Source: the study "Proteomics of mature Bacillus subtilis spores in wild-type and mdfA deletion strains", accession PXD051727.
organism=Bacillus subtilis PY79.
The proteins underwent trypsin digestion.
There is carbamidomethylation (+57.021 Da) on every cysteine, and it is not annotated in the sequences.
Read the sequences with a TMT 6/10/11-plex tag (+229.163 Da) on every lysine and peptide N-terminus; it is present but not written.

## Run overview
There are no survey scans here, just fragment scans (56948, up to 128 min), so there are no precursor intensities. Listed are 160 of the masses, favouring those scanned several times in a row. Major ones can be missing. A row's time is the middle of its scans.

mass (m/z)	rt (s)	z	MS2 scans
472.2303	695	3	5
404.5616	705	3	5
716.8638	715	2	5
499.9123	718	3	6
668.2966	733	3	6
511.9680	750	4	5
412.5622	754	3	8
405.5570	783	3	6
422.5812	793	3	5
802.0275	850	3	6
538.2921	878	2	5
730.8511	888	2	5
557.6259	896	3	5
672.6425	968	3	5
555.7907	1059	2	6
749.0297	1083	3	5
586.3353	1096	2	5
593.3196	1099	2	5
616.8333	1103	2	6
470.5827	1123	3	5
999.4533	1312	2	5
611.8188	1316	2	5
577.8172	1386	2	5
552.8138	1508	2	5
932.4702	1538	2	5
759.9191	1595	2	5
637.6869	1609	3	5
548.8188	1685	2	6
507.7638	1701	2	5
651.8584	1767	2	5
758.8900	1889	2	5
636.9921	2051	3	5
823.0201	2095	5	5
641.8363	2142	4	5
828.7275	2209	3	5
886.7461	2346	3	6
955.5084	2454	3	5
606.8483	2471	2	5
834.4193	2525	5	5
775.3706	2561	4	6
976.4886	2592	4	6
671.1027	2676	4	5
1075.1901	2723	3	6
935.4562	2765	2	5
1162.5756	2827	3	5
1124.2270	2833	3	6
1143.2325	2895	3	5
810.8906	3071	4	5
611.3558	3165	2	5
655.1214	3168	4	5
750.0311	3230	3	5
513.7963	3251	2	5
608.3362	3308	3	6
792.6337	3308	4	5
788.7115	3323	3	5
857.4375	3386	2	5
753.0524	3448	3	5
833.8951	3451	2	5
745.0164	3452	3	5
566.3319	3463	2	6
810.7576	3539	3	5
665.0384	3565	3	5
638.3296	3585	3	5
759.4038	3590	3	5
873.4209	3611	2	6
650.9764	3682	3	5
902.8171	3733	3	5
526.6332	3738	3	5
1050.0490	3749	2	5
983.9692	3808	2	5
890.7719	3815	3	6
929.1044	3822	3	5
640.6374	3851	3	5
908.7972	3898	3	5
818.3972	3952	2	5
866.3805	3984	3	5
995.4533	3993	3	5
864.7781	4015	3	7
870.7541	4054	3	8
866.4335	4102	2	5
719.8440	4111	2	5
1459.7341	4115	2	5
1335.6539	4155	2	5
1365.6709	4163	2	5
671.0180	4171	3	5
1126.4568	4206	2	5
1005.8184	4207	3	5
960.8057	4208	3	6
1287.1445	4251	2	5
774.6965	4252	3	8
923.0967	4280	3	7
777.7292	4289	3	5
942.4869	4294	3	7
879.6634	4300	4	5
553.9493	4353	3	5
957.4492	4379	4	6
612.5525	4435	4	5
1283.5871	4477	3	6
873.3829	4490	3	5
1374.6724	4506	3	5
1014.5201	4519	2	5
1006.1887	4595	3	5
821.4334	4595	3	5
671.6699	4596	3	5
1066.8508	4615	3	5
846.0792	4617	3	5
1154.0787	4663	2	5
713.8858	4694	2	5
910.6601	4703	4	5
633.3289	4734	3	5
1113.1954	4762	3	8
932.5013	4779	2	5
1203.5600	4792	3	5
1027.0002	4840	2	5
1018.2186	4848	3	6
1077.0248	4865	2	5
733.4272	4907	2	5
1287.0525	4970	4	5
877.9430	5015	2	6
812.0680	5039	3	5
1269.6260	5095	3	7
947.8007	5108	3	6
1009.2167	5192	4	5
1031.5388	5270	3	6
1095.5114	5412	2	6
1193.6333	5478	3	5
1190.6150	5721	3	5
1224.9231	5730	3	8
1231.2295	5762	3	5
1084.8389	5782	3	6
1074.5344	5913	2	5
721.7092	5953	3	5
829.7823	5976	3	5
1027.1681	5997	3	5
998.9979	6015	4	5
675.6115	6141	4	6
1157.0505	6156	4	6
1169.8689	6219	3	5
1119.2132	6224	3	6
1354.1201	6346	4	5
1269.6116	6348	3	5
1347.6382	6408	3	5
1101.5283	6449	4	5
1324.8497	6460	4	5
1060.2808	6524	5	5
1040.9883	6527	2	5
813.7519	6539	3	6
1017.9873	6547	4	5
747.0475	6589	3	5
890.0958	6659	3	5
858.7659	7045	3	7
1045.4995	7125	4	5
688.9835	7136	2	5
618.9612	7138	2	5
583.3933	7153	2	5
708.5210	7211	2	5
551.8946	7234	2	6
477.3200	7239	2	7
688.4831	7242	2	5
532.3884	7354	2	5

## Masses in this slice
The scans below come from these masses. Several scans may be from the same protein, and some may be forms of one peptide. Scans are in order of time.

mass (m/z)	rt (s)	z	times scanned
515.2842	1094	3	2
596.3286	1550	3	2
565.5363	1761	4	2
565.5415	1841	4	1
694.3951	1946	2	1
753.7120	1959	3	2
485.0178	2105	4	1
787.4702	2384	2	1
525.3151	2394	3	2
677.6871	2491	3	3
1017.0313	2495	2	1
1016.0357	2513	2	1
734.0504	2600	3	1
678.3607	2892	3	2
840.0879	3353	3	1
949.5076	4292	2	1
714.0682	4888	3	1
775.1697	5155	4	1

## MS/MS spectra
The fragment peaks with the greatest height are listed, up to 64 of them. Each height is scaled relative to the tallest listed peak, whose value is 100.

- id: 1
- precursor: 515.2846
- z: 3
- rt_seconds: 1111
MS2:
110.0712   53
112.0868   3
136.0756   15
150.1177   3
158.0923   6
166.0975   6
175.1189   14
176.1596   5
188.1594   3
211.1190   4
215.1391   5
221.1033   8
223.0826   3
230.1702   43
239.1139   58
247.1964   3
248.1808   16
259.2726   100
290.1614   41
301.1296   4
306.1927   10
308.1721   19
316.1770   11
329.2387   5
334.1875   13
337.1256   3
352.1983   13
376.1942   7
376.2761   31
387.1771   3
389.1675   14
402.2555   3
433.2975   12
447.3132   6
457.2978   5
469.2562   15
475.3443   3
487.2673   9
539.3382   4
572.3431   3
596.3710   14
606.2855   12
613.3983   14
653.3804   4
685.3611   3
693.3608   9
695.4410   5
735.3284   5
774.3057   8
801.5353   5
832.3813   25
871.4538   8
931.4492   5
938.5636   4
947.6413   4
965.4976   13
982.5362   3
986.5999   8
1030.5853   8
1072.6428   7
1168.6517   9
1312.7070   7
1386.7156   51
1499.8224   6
Ion assignments:
m/z 175.1189: y1
m/z 376.1942: y4
m/z 606.2855: y6
m/z 735.3284: y7
m/z 832.3813: y8
m/z 931.4492: y9
m/z 329.2387: b1
m/z 457.2978: b2
m/z 613.3983: b3
m/z 938.5636: b6
m/z 1168.6517: b8
m/z 1312.7070: b10
m/z 685.3611: b11++
m/z 158.0923: y1-NH3
m/z 596.3710: b3-NH3
m/z 695.4410: b4-NH3
m/z 112.0868: immonium R-NH3
m/z 230.1702: cleaved tag
Peptide matches:
* VQRVPETESGGR: 0.99
From: Peptide chain release factor 1 (prfA, P45872)

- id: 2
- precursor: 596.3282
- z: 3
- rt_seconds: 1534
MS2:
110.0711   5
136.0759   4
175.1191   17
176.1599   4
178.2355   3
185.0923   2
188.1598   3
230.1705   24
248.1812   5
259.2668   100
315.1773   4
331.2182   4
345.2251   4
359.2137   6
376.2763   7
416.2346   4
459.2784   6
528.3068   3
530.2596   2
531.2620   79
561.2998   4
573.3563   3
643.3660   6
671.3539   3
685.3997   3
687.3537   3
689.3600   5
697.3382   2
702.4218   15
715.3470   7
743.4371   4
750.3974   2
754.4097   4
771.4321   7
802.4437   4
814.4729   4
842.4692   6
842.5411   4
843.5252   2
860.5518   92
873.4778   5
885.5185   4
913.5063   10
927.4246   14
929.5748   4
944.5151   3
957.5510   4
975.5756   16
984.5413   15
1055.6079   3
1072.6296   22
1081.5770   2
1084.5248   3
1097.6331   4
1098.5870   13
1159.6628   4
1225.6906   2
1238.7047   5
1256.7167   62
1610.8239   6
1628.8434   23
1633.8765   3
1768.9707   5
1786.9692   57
Ion assignments:
m/z 175.1191: y1
m/z 860.5518: y6
m/z 975.5756: y7
m/z 1072.6296: y8
m/z 1159.6628: y9
m/z 1256.7167: y10
m/z 359.2137: b1
m/z 416.2346: b2
m/z 531.2620: b3
m/z 715.3470: b5
m/z 927.4246: b7
m/z 671.3539: b9++
m/z 750.3974: b11++
m/z 842.5411: y6-H2O
m/z 843.5252: y6-NH3
m/z 1055.6079: y8-NH3
m/z 528.3068: y8-NH3++
m/z 1238.7047: y10-H2O
m/z 697.3382: b5-H2O
m/z 331.2182: a1
m/z 687.3537: a5
m/z 1786.9692: precursor
m/z 185.0923: int(PS)
m/z 573.3563: int(GKGT)
m/z 230.1705: cleaved tag
Peptide matches:
* EGDPSPDGKGTIR: 0.99
From: Proline--tRNA ligase (proS, O31755)
Likely interfering peptide: RQEQAAAIQSEGIR, 3+, precursor 596.00. Ions: y3 345.2251, y5 561.2998, y6 689.3600, b4 771.4321, y7 802.4437, b5 842.4692, y8 873.4778, b6 913.5063, y9 944.5151, b7 984.5413, b8 1097.6331, b9 1225.6906

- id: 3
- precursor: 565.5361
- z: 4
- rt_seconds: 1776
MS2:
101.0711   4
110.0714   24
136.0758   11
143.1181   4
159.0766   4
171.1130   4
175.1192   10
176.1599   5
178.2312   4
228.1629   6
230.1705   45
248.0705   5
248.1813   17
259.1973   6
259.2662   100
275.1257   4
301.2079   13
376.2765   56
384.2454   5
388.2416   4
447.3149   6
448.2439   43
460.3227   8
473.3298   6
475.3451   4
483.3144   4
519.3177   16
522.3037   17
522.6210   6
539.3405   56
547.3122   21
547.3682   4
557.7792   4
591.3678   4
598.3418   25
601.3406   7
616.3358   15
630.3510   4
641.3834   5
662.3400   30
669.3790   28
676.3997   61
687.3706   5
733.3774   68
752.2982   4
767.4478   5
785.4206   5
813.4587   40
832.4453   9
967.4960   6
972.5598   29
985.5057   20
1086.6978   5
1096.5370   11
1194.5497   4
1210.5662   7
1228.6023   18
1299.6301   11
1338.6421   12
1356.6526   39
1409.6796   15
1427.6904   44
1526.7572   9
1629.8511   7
Ion assignments:
m/z 376.2765: y1
m/z 539.3405: y2
m/z 676.3997: y3
m/z 813.4587: y4
m/z 985.5057: y6
m/z 557.7792: y7++
m/z 1228.6023: y8
m/z 1299.6301: y9
m/z 1356.6526: y10
m/z 1427.6904: y11
m/z 1526.7572: y12
m/z 301.2079: b1
m/z 448.2439: b2
m/z 547.3122: b3
m/z 662.3400: b4
m/z 733.3774: b5
m/z 832.4453: b6
m/z 967.4960: y6-H2O
m/z 1096.5370: y7-H2O
m/z 1338.6421: y10-H2O
m/z 1409.6796: y11-H2O
m/z 384.2454: b2-CH4SO
m/z 483.3144: b3-CH4SO
m/z 598.3418: b4-CH4SO
m/z 669.3790: b5-CH4SO
m/z 519.3177: a3
m/z 143.1181: int(AV-CO)
m/z 171.1130: int(AV)
m/z 275.1257: int(HH)
m/z 110.0714: immonium H
m/z 136.0758: immonium Y
m/z 230.1705: cleaved tag
Peptide matches:
* AM(ox)VN(deam)AVAGANEGDHHYK: 0.99
From: Proline--tRNA ligase (proS, O31755)

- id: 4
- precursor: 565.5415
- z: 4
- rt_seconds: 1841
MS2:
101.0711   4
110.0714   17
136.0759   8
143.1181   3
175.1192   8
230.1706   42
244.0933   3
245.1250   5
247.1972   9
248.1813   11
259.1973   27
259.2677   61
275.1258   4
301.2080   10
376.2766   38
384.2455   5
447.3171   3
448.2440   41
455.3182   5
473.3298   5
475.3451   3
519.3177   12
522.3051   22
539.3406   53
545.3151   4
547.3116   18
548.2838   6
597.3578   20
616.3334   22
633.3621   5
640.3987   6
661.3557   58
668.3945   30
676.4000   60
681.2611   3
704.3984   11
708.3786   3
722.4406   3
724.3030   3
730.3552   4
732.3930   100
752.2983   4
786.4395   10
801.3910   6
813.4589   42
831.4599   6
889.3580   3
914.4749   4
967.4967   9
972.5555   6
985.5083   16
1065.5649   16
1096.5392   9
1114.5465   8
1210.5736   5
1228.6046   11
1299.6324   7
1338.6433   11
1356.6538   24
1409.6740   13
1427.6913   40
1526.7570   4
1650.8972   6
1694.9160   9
Ion assignments:
m/z 376.2766: y1
m/z 539.3406: y2
m/z 676.4000: y3
m/z 813.4589: y4
m/z 985.5083: y6
m/z 1114.5465: y7
m/z 1228.6046: y8
m/z 1299.6324: y9
m/z 1356.6538: y10
m/z 1427.6913: y11
m/z 1526.7570: y12
m/z 301.2080: b1
m/z 448.2440: b2
m/z 547.3116: b3
m/z 661.3557: b4
m/z 732.3930: b5
m/z 831.4599: b6
m/z 967.4967: y6-H2O
m/z 1096.5392: y7-H2O
m/z 1210.5736: y8-H2O
m/z 1338.6433: y10-H2O
m/z 1409.6740: y11-H2O
m/z 384.2455: b2-CH4SO
m/z 597.3578: b4-CH4SO
m/z 668.3945: b5-CH4SO
m/z 519.3177: a3
m/z 633.3621: a4
m/z 704.3984: a5
m/z 244.0933: int(NE)
m/z 275.1258: int(HH)
m/z 110.0714: immonium H
m/z 136.0759: immonium Y
m/z 230.1706: cleaved tag
Peptide matches:
* AM(ox)VNAVAGANEGDHHYK at M+1: 0.99
From: Proline--tRNA ligase (proS, O31755)

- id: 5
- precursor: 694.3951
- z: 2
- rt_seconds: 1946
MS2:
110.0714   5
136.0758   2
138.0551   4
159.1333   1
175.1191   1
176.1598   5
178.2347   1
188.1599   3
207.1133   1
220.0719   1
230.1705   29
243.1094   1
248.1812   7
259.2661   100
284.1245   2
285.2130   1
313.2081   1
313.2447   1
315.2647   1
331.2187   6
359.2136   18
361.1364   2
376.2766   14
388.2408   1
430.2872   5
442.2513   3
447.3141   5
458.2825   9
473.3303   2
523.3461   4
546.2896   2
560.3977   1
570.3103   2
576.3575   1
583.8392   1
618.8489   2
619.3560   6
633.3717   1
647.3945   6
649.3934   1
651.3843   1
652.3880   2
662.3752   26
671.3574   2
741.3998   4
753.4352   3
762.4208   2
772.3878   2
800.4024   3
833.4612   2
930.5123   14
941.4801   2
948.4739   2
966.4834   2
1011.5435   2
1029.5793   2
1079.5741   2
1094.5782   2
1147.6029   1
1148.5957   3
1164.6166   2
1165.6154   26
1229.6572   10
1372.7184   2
Ion assignments:
m/z 376.2766: y1
m/z 447.3141: y2
m/z 576.3575: y3
m/z 647.3945: y4
m/z 762.4208: y5
m/z 833.4612: y6
m/z 930.5123: y7
m/z 1029.5793: y8
m/z 359.2136: b1
m/z 458.2825: b2
m/z 741.3998: b5
m/z 941.4801: b7
m/z 331.2187: a1
m/z 430.2872: a2
m/z 284.1245: int(PAD)
m/z 230.1705: cleaved tag
Peptide matches:
* EVPADAEAK: 0.99
From: Proline--tRNA ligase (proS, O31755)

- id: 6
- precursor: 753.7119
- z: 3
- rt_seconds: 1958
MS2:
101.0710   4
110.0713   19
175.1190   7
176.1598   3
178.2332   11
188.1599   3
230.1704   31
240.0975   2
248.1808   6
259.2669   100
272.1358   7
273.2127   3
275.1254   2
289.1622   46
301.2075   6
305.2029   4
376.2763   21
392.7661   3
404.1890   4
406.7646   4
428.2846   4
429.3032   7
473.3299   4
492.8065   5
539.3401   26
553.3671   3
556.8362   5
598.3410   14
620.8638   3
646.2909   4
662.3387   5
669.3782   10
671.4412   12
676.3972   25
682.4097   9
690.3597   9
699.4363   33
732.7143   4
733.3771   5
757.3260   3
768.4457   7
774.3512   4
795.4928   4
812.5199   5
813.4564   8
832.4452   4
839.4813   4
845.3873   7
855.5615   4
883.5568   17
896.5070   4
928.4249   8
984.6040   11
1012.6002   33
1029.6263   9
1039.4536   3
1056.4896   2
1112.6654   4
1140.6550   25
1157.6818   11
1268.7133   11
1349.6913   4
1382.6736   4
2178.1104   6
Same neutral mass as scan 3, at another charge, but 3 min later. Recurring here: scan 3's b1, b4, b5, b6, y1, y2, y3 and y4.
Ion assignments:
m/z 376.2763: y1
m/z 539.3401: y2
m/z 676.3972: y3
m/z 813.4564: y4
m/z 301.2075: b1
m/z 662.3387: b4
m/z 733.3771: b5
m/z 832.4452: b6
m/z 598.3410: b4-CH4SO
m/z 669.3782: b5-CH4SO
m/z 768.4457: b6-CH4SO
m/z 839.4813: b7-CH4SO
m/z 896.5070: b8-CH4SO
m/z 1382.6736: b13-CH4SO
m/z 273.2127: a1
m/z 110.0713: immonium H
m/z 230.1704: cleaved tag
Peptide matches:
* AM(ox)VN(deam)AVAGANEGDHHYK: 0.95
From: Proline--tRNA ligase (proS, O31755)

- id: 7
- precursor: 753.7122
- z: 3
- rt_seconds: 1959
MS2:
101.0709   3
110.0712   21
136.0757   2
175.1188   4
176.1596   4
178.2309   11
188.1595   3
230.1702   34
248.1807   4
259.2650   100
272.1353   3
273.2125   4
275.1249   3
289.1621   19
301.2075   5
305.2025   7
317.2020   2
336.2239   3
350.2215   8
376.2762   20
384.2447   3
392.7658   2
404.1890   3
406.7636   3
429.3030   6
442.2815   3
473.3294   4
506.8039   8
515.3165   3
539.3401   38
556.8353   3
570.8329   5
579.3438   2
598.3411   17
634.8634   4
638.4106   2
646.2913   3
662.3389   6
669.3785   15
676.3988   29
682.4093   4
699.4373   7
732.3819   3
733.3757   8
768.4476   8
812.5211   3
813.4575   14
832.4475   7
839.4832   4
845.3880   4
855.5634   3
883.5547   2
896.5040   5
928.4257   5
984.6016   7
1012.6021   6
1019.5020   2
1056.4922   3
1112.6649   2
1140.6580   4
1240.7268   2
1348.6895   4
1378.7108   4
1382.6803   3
The same neutral mass as scan 3, in a different charge state, but 3 min later. Recurring here: scan 3's b1, b4, b5, b6, y1, y2, y3 and y4.
Ion assignments:
m/z 376.2762: y1
m/z 539.3401: y2
m/z 676.3988: y3
m/z 813.4575: y4
m/z 301.2075: b1
m/z 662.3389: b4
m/z 733.3757: b5
m/z 832.4475: b6
m/z 384.2447: b2-CH4SO
m/z 598.3411: b4-CH4SO
m/z 669.3785: b5-CH4SO
m/z 768.4476: b6-CH4SO
m/z 839.4832: b7-CH4SO
m/z 896.5040: b8-CH4SO
m/z 1382.6803: b13-CH4SO
m/z 273.2125: a1
m/z 732.3819: precursor-CH4SO+++
m/z 110.0712: immonium H
m/z 136.0757: immonium Y
m/z 230.1702: cleaved tag
Peptide matches:
* AM(ox)VN(deam)AVAGANEGDHHYK: 0.95
From: Proline--tRNA ligase (proS, O31755)

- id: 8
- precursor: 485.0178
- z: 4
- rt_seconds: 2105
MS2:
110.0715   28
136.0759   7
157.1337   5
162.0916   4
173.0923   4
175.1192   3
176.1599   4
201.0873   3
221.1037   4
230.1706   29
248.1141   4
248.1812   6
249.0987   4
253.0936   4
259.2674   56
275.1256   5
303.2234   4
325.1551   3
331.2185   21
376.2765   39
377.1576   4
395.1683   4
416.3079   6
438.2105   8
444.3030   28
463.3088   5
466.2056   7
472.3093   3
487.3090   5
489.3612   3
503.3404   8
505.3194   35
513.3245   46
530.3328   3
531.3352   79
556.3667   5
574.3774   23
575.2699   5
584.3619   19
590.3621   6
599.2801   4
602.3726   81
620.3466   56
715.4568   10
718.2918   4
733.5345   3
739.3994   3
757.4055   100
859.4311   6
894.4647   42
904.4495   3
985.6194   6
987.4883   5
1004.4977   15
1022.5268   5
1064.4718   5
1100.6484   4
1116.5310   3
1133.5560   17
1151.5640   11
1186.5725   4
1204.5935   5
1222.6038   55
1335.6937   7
Ion assignments:
m/z 376.2765: y1
m/z 505.3194: y2
m/z 620.3466: y3
m/z 757.4055: y4
m/z 894.4647: y5
m/z 1022.5268: y6
m/z 1151.5640: y7
m/z 1222.6038: y8
m/z 1335.6937: y9
m/z 331.2185: b1
m/z 444.3030: b2
m/z 531.3352: b3
m/z 602.3726: b4
m/z 715.4568: b5
m/z 487.3090: y2-H2O
m/z 739.3994: y4-H2O
m/z 1133.5560: y7-H2O
m/z 1204.5935: y8-H2O
m/z 513.3245: b3-H2O
m/z 584.3619: b4-H2O
m/z 303.2234: a1
m/z 416.3079: a2
m/z 503.3404: a3
m/z 574.3774: a4
m/z 173.0923: int(AE-CO)
m/z 201.0873: int(AE)
m/z 253.0936: int(HD)
m/z 275.1256: int(HH)
m/z 377.1576: int(EQH-H2O)
m/z 395.1683: int(EQH)
m/z 466.2056: int(AEQH)
m/z 110.0715: immonium H
m/z 230.1706: cleaved tag
Peptide matches:
* TLSAIAEQHHDEK: 0.99
From: Proline--tRNA ligase (proS, O31755)

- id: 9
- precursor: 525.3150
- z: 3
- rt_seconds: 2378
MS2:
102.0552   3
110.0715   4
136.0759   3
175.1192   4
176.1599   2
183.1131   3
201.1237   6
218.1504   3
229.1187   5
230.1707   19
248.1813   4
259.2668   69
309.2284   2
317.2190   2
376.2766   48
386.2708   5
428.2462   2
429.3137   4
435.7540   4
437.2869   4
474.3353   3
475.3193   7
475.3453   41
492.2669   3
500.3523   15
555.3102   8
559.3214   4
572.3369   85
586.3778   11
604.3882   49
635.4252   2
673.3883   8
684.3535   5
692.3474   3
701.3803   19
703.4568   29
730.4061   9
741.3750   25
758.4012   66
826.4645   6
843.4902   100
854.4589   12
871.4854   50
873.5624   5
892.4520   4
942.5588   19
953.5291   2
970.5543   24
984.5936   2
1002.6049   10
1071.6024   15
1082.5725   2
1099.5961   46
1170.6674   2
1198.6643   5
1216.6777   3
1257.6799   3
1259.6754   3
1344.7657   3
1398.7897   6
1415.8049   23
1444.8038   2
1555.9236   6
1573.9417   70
Ion assignments:
m/z 376.2766: y1
m/z 475.3453: y2
m/z 604.3882: y3
m/z 703.4568: y4
m/z 873.5624: y6
m/z 437.2869: y6++
m/z 1002.6049: y7
m/z 559.3214: y8++
m/z 386.2708: b1
m/z 572.3369: b3
m/z 701.3803: b4
m/z 758.4012: b5
m/z 871.4854: b6
m/z 970.5543: b7
m/z 1099.5961: b8
m/z 1198.6643: b9
m/z 586.3778: y3-H2O
m/z 984.5936: y7-H2O
m/z 1170.6674: y9-H2O
m/z 555.3102: b3-NH3
m/z 684.3535: b4-NH3
m/z 741.3750: b5-NH3
m/z 854.4589: b6-NH3
m/z 953.5291: b7-NH3
m/z 1082.5725: b8-NH3
m/z 429.3137: a2
m/z 673.3883: a4
m/z 730.4061: a5
m/z 843.4902: a6
m/z 942.5588: a7
m/z 1071.6024: a8
m/z 1573.9417: precursor
m/z 201.1237: int(VE-CO)
m/z 229.1187: int(VE)
m/z 102.0552: immonium E
m/z 230.1707: cleaved tag
Peptide matches:
* RADEGIVEVK: 0.99
From: Proline--tRNA ligase (proS, O31755)

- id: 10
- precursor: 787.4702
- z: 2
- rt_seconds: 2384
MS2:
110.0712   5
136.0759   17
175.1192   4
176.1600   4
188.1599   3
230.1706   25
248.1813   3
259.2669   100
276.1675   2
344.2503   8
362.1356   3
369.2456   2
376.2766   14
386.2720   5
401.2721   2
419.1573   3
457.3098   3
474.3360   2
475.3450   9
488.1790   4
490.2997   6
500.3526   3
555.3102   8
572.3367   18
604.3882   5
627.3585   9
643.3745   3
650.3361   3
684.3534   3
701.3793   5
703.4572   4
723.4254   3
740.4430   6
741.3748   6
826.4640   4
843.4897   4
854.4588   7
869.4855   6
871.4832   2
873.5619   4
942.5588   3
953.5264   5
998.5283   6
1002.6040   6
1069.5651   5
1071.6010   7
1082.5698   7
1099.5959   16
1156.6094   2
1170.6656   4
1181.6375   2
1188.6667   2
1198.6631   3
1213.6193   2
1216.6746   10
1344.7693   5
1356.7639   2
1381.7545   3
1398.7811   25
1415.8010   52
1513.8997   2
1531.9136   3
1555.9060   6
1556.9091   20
Same neutral mass as scan 9, in a different charge state and at about the same time. Shared peaks include scan 9's b8, b9, y1, y2, y3, y4, y6 and y7.
Ion assignments:
m/z 376.2766: y1
m/z 475.3450: y2
m/z 604.3882: y3
m/z 703.4572: y4
m/z 873.5619: y6
m/z 1002.6040: y7
m/z 1188.6667: y9
m/z 386.2720: b1
m/z 457.3098: b2
m/z 572.3367: b3
m/z 701.3793: b4
m/z 871.4832: b6
m/z 1099.5959: b8
m/z 1198.6631: b9
m/z 1170.6656: y9-H2O
m/z 555.3102: b3-NH3
m/z 684.3534: b4-NH3
m/z 741.3748: b5-NH3
m/z 854.4588: b6-NH3
m/z 953.5264: b7-NH3
m/z 1082.5698: b8-NH3
m/z 1181.6375: b9-NH3
m/z 843.4897: a6
m/z 1071.6010: a8
m/z 230.1706: cleaved tag
Peptide matches:
* RADEGIVEVK: 0.99
From: Proline--tRNA ligase (proS, O31755)

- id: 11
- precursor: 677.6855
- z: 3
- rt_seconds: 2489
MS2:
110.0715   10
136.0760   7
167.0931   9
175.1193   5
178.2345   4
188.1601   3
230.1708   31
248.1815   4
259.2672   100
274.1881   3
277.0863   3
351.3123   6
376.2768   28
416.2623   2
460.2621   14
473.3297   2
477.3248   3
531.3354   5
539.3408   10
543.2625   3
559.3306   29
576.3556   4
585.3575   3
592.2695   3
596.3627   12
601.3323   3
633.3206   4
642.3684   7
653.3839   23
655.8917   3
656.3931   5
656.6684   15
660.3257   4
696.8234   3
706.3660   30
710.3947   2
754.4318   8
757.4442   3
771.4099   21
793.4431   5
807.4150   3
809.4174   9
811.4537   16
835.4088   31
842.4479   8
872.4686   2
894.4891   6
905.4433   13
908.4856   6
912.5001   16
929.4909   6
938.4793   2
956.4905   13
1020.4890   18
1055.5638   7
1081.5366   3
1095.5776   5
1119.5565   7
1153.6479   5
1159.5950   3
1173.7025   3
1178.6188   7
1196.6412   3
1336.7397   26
Ion assignments:
m/z 376.2768: y1
m/z 539.3408: y2
m/z 596.3627: y3
m/z 653.3839: y4
m/z 754.4318: y5
m/z 811.4537: y6
m/z 912.5001: y7
m/z 1196.6412: y10
m/z 460.2621: b2
m/z 559.3306: b3
m/z 706.3660: b4
m/z 835.4088: b5
m/z 1020.4890: b7
m/z 1119.5565: b8
m/z 793.4431: y6-H2O
m/z 894.4891: y7-H2O
m/z 642.3684: b4-CH4SO
m/z 771.4099: b5-CH4SO
m/z 842.4479: b6-CH4SO
m/z 956.4905: b7-CH4SO
m/z 1055.5638: b8-CH4SO
m/z 531.3354: a3
m/z 807.4150: a5
m/z 277.0863: int(M(ox)E)
m/z 136.0760: immonium Y
m/z 230.1708: cleaved tag
Peptide matches:
* TEVM(ox)EANVTGTGGYK: 0.99
From: Peptide chain release factor 1 (prfA, P45872)

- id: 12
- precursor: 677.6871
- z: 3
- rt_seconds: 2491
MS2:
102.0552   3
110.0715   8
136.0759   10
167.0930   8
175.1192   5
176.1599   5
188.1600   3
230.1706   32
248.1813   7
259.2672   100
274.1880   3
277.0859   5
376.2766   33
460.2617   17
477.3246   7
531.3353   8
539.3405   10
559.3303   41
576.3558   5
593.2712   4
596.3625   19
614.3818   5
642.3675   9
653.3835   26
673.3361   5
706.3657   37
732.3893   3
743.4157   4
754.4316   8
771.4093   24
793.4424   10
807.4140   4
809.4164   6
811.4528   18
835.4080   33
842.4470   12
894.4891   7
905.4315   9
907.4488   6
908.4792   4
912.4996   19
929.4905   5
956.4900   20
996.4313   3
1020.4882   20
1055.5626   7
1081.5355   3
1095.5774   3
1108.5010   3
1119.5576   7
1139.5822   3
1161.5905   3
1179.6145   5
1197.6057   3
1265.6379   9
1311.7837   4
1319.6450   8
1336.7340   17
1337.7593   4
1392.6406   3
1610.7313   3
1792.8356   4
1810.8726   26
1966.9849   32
The same precursor as scan 11 and at about the same time. Recurring here: that scan's b8, y1, y2, y3, y4, y5, y6 and y7.
Ion assignments:
m/z 376.2766: y1
m/z 539.3405: y2
m/z 596.3625: y3
m/z 653.3835: y4
m/z 754.4316: y5
m/z 811.4528: y6
m/z 912.4996: y7
m/z 460.2617: b2
m/z 559.3303: b3
m/z 706.3657: b4
m/z 835.4080: b5
m/z 1020.4882: b7
m/z 1119.5576: b8
m/z 793.4424: y6-H2O
m/z 894.4891: y7-H2O
m/z 1179.6145: y10-NH3
m/z 642.3675: b4-CH4SO
m/z 771.4093: b5-CH4SO
m/z 842.4470: b6-CH4SO
m/z 956.4900: b7-CH4SO
m/z 1055.5626: b8-CH4SO
m/z 531.3353: a3
m/z 807.4140: a5
m/z 277.0859: int(M(ox)E)
m/z 102.0552: immonium E
m/z 136.0759: immonium Y
m/z 230.1706: cleaved tag
Peptide matches:
* TEVM(ox)EANVTGTGGYK: 0.99
From: Peptide chain release factor 1 (prfA, P45872)

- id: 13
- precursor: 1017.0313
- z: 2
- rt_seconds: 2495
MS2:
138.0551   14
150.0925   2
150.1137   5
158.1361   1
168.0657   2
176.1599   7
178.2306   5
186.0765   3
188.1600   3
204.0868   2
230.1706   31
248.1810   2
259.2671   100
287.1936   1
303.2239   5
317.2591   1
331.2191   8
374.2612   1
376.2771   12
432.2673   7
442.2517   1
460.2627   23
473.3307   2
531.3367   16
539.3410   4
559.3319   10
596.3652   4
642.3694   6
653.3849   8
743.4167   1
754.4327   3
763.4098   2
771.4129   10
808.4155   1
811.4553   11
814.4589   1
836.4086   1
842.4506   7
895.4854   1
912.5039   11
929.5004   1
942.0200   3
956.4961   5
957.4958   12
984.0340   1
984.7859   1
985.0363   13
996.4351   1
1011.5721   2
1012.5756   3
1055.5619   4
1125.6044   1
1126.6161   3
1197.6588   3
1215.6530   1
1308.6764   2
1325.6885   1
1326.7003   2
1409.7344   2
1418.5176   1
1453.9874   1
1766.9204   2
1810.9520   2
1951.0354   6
Ion assignments:
m/z 376.2771: y1
m/z 539.3410: y2
m/z 596.3652: y3
m/z 653.3849: y4
m/z 754.4327: y5
m/z 811.4553: y6
m/z 912.5039: y7
m/z 1011.5721: y8
m/z 1325.6885: y11
m/z 331.2191: b1
m/z 460.2627: b2
m/z 559.3319: b3
m/z 1308.6764: y11-NH3
m/z 442.2517: b2-H2O
m/z 642.3694: b4-CH4SO
m/z 771.4129: b5-CH4SO
m/z 842.4506: b6-CH4SO
m/z 956.4961: b7-CH4SO
m/z 1055.5619: b8-CH4SO
m/z 303.2239: a1
m/z 432.2673: a2
m/z 531.3367: a3
m/z 984.0340: precursor-CH4SO++
m/z 230.1706: cleaved tag
m/z 957.4958: b7-CH4SO 13C
m/z 1012.5756: y8 13C
m/z 1326.7003: y11 13C
Peptide matches:
* TEVM(ox)EANVTGTGGYK at M+2: 0.99
From: Peptide chain release factor 1 (prfA, P45872)

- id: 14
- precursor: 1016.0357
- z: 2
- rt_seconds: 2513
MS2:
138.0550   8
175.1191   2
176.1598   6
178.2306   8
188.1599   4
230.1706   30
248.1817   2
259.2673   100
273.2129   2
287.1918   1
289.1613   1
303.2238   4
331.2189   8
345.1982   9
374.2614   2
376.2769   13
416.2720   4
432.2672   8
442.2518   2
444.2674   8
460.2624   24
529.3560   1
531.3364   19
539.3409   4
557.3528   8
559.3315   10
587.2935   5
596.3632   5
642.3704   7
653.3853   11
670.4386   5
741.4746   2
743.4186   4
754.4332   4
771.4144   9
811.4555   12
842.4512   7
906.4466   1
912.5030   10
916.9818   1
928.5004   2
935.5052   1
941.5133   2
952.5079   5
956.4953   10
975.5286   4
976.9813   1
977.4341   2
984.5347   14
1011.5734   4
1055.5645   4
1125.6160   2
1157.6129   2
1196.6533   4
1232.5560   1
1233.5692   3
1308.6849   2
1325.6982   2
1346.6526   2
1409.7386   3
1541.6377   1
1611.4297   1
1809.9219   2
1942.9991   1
The same neutral mass as scan 12, at another charge and at about the same time. Shared peaks include scan 12's b3, y1, y2, y3, y4, y5, y6 and y7.
Ion assignments:
m/z 376.2769: y1
m/z 539.3409: y2
m/z 596.3632: y3
m/z 653.3853: y4
m/z 754.4332: y5
m/z 811.4555: y6
m/z 912.5030: y7
m/z 1011.5734: y8
m/z 1125.6160: y9
m/z 1196.6533: y10
m/z 1325.6982: y11
m/z 331.2189: b1
m/z 460.2624: b2
m/z 559.3315: b3
m/z 906.4466: b6
m/z 442.2518: b2-H2O
m/z 642.3704: b4-CH4SO
m/z 771.4144: b5-CH4SO
m/z 842.4512: b6-CH4SO
m/z 956.4953: b7-CH4SO
m/z 1055.5645: b8-CH4SO
m/z 303.2238: a1
m/z 432.2672: a2
m/z 531.3364: a3
m/z 230.1706: cleaved tag
Peptide matches:
* TEVM(ox)EANVTGTGGYK: 0.90
From: Peptide chain release factor 1 (prfA, P45872)

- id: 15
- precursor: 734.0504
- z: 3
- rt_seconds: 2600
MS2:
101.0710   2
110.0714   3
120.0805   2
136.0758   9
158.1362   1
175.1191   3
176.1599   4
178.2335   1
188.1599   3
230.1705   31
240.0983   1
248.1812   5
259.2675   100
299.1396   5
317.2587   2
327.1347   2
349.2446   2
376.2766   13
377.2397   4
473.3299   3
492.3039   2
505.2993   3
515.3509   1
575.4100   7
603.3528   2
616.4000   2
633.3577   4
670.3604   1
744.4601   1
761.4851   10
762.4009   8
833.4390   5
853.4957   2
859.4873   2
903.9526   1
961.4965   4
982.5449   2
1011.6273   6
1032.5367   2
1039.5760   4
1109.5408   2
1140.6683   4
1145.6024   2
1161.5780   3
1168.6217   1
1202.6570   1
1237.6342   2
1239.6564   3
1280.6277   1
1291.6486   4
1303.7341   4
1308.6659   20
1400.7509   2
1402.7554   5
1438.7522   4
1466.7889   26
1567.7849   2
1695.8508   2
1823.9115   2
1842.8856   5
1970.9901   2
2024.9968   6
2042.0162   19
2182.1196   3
Ion assignments:
m/z 376.2766: y1
m/z 761.4851: y4
m/z 1039.5760: y6
m/z 1168.6217: y7
m/z 1239.6564: y8
m/z 1438.7522: y10
m/z 1567.7849: y11
m/z 1695.8508: y12
m/z 1823.9115: y13
m/z 377.2397: b1
m/z 505.2993: b2
m/z 633.3577: b3
m/z 762.4009: b4
m/z 833.4390: b5
m/z 961.4965: b6
m/z 1032.5367: b7
m/z 1161.5780: b8
m/z 515.3509: y2-NH3
m/z 616.4000: y3-NH3
m/z 744.4601: y4-NH3
m/z 859.4873: y5-NH3
m/z 903.9526: y13-NH3++
m/z 349.2446: a1
m/z 101.0710: immonium Q
m/z 120.0805: immonium F
m/z 136.0758: immonium Y
m/z 230.1705: cleaved tag
Peptide matches:
* FQQEAQAEYDQTRK: 0.99
From: Peptide chain release factor 1 (prfA, P45872)

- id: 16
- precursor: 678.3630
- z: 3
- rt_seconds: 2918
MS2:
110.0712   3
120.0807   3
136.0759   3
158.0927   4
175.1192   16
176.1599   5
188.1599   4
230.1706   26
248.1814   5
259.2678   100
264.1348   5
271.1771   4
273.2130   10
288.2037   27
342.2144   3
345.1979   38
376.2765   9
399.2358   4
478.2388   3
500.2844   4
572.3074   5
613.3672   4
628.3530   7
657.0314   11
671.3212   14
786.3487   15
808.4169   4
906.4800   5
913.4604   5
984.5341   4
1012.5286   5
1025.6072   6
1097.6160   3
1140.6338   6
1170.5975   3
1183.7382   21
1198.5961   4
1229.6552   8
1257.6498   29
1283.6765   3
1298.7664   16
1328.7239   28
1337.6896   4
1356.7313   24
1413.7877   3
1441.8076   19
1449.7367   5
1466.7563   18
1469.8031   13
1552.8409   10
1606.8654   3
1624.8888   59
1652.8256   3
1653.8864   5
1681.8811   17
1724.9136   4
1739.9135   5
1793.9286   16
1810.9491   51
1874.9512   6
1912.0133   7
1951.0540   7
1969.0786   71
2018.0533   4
Ion assignments:
m/z 175.1192: y1
m/z 288.2037: y2
m/z 345.1979: b1
m/z 671.3212: b4
m/z 786.3487: b5
m/z 572.3074: b6++
m/z 1257.6498: b7
m/z 1356.7313: b8
m/z 1469.8031: b9
m/z 158.0927: y1-NH3
m/z 271.1771: y2-NH3
m/z 399.2358: y3-H2O
m/z 500.2844: y4-CH4SO
m/z 613.3672: y5-CH4SO
m/z 1183.7382: y8-CH4SO
m/z 1298.7664: y9-CH4SO
m/z 1413.7877: y10-CH4SO
m/z 1624.8888: y12-CH4SO
m/z 1552.8409: b10-CH4SO
m/z 1681.8811: b11-CH4SO
m/z 1229.6552: a7
m/z 1328.7239: a8
m/z 1441.8076: a9
m/z 657.0314: precursor-CH4SO+++
m/z 913.4604: int(PNDDKN)
m/z 230.1706: cleaved tag
Peptide matches:
* DPNDDKNVIM(ox)EIR: 0.99
From: Peptide chain release factor 1 (prfA, P45872)

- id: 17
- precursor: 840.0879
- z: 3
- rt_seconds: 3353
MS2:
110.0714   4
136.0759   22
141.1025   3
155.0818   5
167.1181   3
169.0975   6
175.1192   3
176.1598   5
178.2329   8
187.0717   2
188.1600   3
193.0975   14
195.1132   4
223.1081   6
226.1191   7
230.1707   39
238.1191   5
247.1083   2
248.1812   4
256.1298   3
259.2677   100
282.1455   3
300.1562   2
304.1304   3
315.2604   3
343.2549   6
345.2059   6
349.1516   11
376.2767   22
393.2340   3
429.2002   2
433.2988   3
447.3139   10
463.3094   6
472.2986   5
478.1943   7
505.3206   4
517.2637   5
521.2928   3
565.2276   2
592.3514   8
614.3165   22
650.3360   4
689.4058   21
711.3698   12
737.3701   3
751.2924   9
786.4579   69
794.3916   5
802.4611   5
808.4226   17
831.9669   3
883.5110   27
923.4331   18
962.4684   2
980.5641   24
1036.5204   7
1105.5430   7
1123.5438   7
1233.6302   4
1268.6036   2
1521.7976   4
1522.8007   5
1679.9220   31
Ion assignments: nothing assigned
Peptide matches: not identified

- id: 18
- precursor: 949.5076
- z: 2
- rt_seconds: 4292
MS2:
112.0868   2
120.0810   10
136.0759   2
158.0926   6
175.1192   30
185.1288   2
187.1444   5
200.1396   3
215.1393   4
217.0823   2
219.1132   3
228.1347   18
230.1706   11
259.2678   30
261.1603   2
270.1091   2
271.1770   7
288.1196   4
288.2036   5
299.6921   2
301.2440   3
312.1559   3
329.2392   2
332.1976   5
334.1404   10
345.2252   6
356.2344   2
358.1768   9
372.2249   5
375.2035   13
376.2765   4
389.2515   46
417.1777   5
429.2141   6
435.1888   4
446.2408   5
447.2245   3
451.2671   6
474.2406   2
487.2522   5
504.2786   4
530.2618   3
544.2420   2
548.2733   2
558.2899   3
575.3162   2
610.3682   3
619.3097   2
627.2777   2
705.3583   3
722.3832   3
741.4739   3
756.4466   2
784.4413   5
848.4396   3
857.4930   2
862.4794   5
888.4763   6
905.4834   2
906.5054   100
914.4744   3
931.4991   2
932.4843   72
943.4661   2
Ion assignments: nothing assigned
Peptide matches: unidentified

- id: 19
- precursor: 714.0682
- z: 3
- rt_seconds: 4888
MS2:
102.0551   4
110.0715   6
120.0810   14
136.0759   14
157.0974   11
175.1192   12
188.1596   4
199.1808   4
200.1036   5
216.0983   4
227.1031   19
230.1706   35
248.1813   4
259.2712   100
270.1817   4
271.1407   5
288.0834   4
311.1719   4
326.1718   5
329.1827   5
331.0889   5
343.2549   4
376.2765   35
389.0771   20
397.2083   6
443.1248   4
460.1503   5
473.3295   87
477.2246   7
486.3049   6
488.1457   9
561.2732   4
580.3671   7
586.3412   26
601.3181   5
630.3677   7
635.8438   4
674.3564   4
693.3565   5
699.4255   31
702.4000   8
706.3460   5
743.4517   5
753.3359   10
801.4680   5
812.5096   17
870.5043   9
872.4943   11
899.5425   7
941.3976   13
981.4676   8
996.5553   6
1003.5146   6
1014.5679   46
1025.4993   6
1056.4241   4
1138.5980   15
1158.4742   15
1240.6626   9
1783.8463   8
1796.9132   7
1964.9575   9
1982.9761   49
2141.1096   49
Ion assignments:
m/z 376.2765: y1
m/z 473.3295: y2
m/z 702.4000: y4
m/z 801.4680: y5
m/z 343.2549: b1
m/z 586.3412: b3
m/z 699.4255: b4
m/z 812.5096: b5
m/z 899.5425: b6
m/z 1014.5679: b7
m/z 1240.6626: b9
m/z 996.5553: b7-H2O
m/z 326.1718: int(PEV)
m/z 102.0551: immonium E
m/z 230.1706: cleaved tag
Peptide matches:
* LNELLSDPEVVNDPK: 0.99
From: Peptide chain release factor 1 (prfA, P45872)

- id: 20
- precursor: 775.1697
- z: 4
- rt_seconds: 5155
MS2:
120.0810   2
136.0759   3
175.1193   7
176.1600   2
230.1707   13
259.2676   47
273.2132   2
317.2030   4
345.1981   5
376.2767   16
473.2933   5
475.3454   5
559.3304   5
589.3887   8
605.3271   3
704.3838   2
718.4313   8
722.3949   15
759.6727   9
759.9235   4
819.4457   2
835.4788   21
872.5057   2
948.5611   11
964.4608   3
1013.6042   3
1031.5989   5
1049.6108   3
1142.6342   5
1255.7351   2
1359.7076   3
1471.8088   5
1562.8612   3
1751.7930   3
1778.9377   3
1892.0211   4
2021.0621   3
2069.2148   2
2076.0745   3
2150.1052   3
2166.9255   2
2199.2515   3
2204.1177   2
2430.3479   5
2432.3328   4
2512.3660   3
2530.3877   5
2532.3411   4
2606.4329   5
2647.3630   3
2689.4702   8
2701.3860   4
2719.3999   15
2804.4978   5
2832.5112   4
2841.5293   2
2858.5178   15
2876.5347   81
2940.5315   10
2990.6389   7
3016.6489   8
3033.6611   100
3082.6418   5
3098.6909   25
Ion assignments:
m/z 175.1193: y1
m/z 605.3271: y5
m/z 964.4608: y8
m/z 1562.8612: y11
m/z 1778.9377: y13
m/z 1892.0211: y14
m/z 2021.0621: y15
m/z 2150.1052: y16
m/z 2606.4329: y18
m/z 345.1981: b1
m/z 948.5611: b4
m/z 1013.6042: b5-CH4SO
m/z 1255.7351: b7-CH4SO
m/z 1471.8088: b9-CH4SO
m/z 2199.2515: b13-CH4SO
m/z 2530.3877: b16-CH4SO
m/z 2689.4702: b17-H2O
m/z 317.2030: a1
m/z 230.1707: cleaved tag
Peptide matches:
* DM(ox)VKEEISELQKETETLSER: 0.90
From: Peptide chain release factor 1 (prfA, P45872)

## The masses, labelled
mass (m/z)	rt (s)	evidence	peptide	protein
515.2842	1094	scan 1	VQRVPETESGGR	prfA
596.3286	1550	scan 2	EGDPSPDGKGTIR	proS
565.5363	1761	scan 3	AM(ox)VN(deam)AVAGANEGDHHYK	proS
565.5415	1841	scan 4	AM(ox)VNAVAGANEGDHHYK at M+1	proS
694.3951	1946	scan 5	EVPADAEAK	proS
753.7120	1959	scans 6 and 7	AM(ox)VN(deam)AVAGANEGDHHYK	proS
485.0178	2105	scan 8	TLSAIAEQHHDEK	proS
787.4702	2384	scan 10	RADEGIVEVK	proS
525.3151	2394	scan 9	RADEGIVEVK	proS
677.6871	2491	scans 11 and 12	TEVM(ox)EANVTGTGGYK	prfA
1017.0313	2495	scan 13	TEVM(ox)EANVTGTGGYK at M+2	prfA
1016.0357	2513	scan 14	TEVM(ox)EANVTGTGGYK	prfA
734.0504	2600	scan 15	FQQEAQAEYDQTRK	prfA
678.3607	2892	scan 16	DPNDDKNVIM(ox)EIR	prfA
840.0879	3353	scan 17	unassigned	-
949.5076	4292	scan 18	unassigned	-
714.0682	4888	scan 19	LNELLSDPEVVNDPK	prfA
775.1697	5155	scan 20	DM(ox)VKEEISELQKETETLSER	prfA

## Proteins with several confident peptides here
- Scans 1, 11, 12, 13, 14, 15, 16, 19 and 20: 6 peptides of Peptide chain release factor 1 (prfA, P45872). These scans cover residues 15-29, 75-94, 103-115, 145-159, 183-194 and 280-293 of its 356 residues.
- Scans 2, 3, 4, 5, 6, 7, 8, 9 and 10: 5 peptides of Proline--tRNA ligase (proS, O31755). These scans cover residues 13-21, 352-368, 389-401, 448-460 and 533-542 of its 564 residues.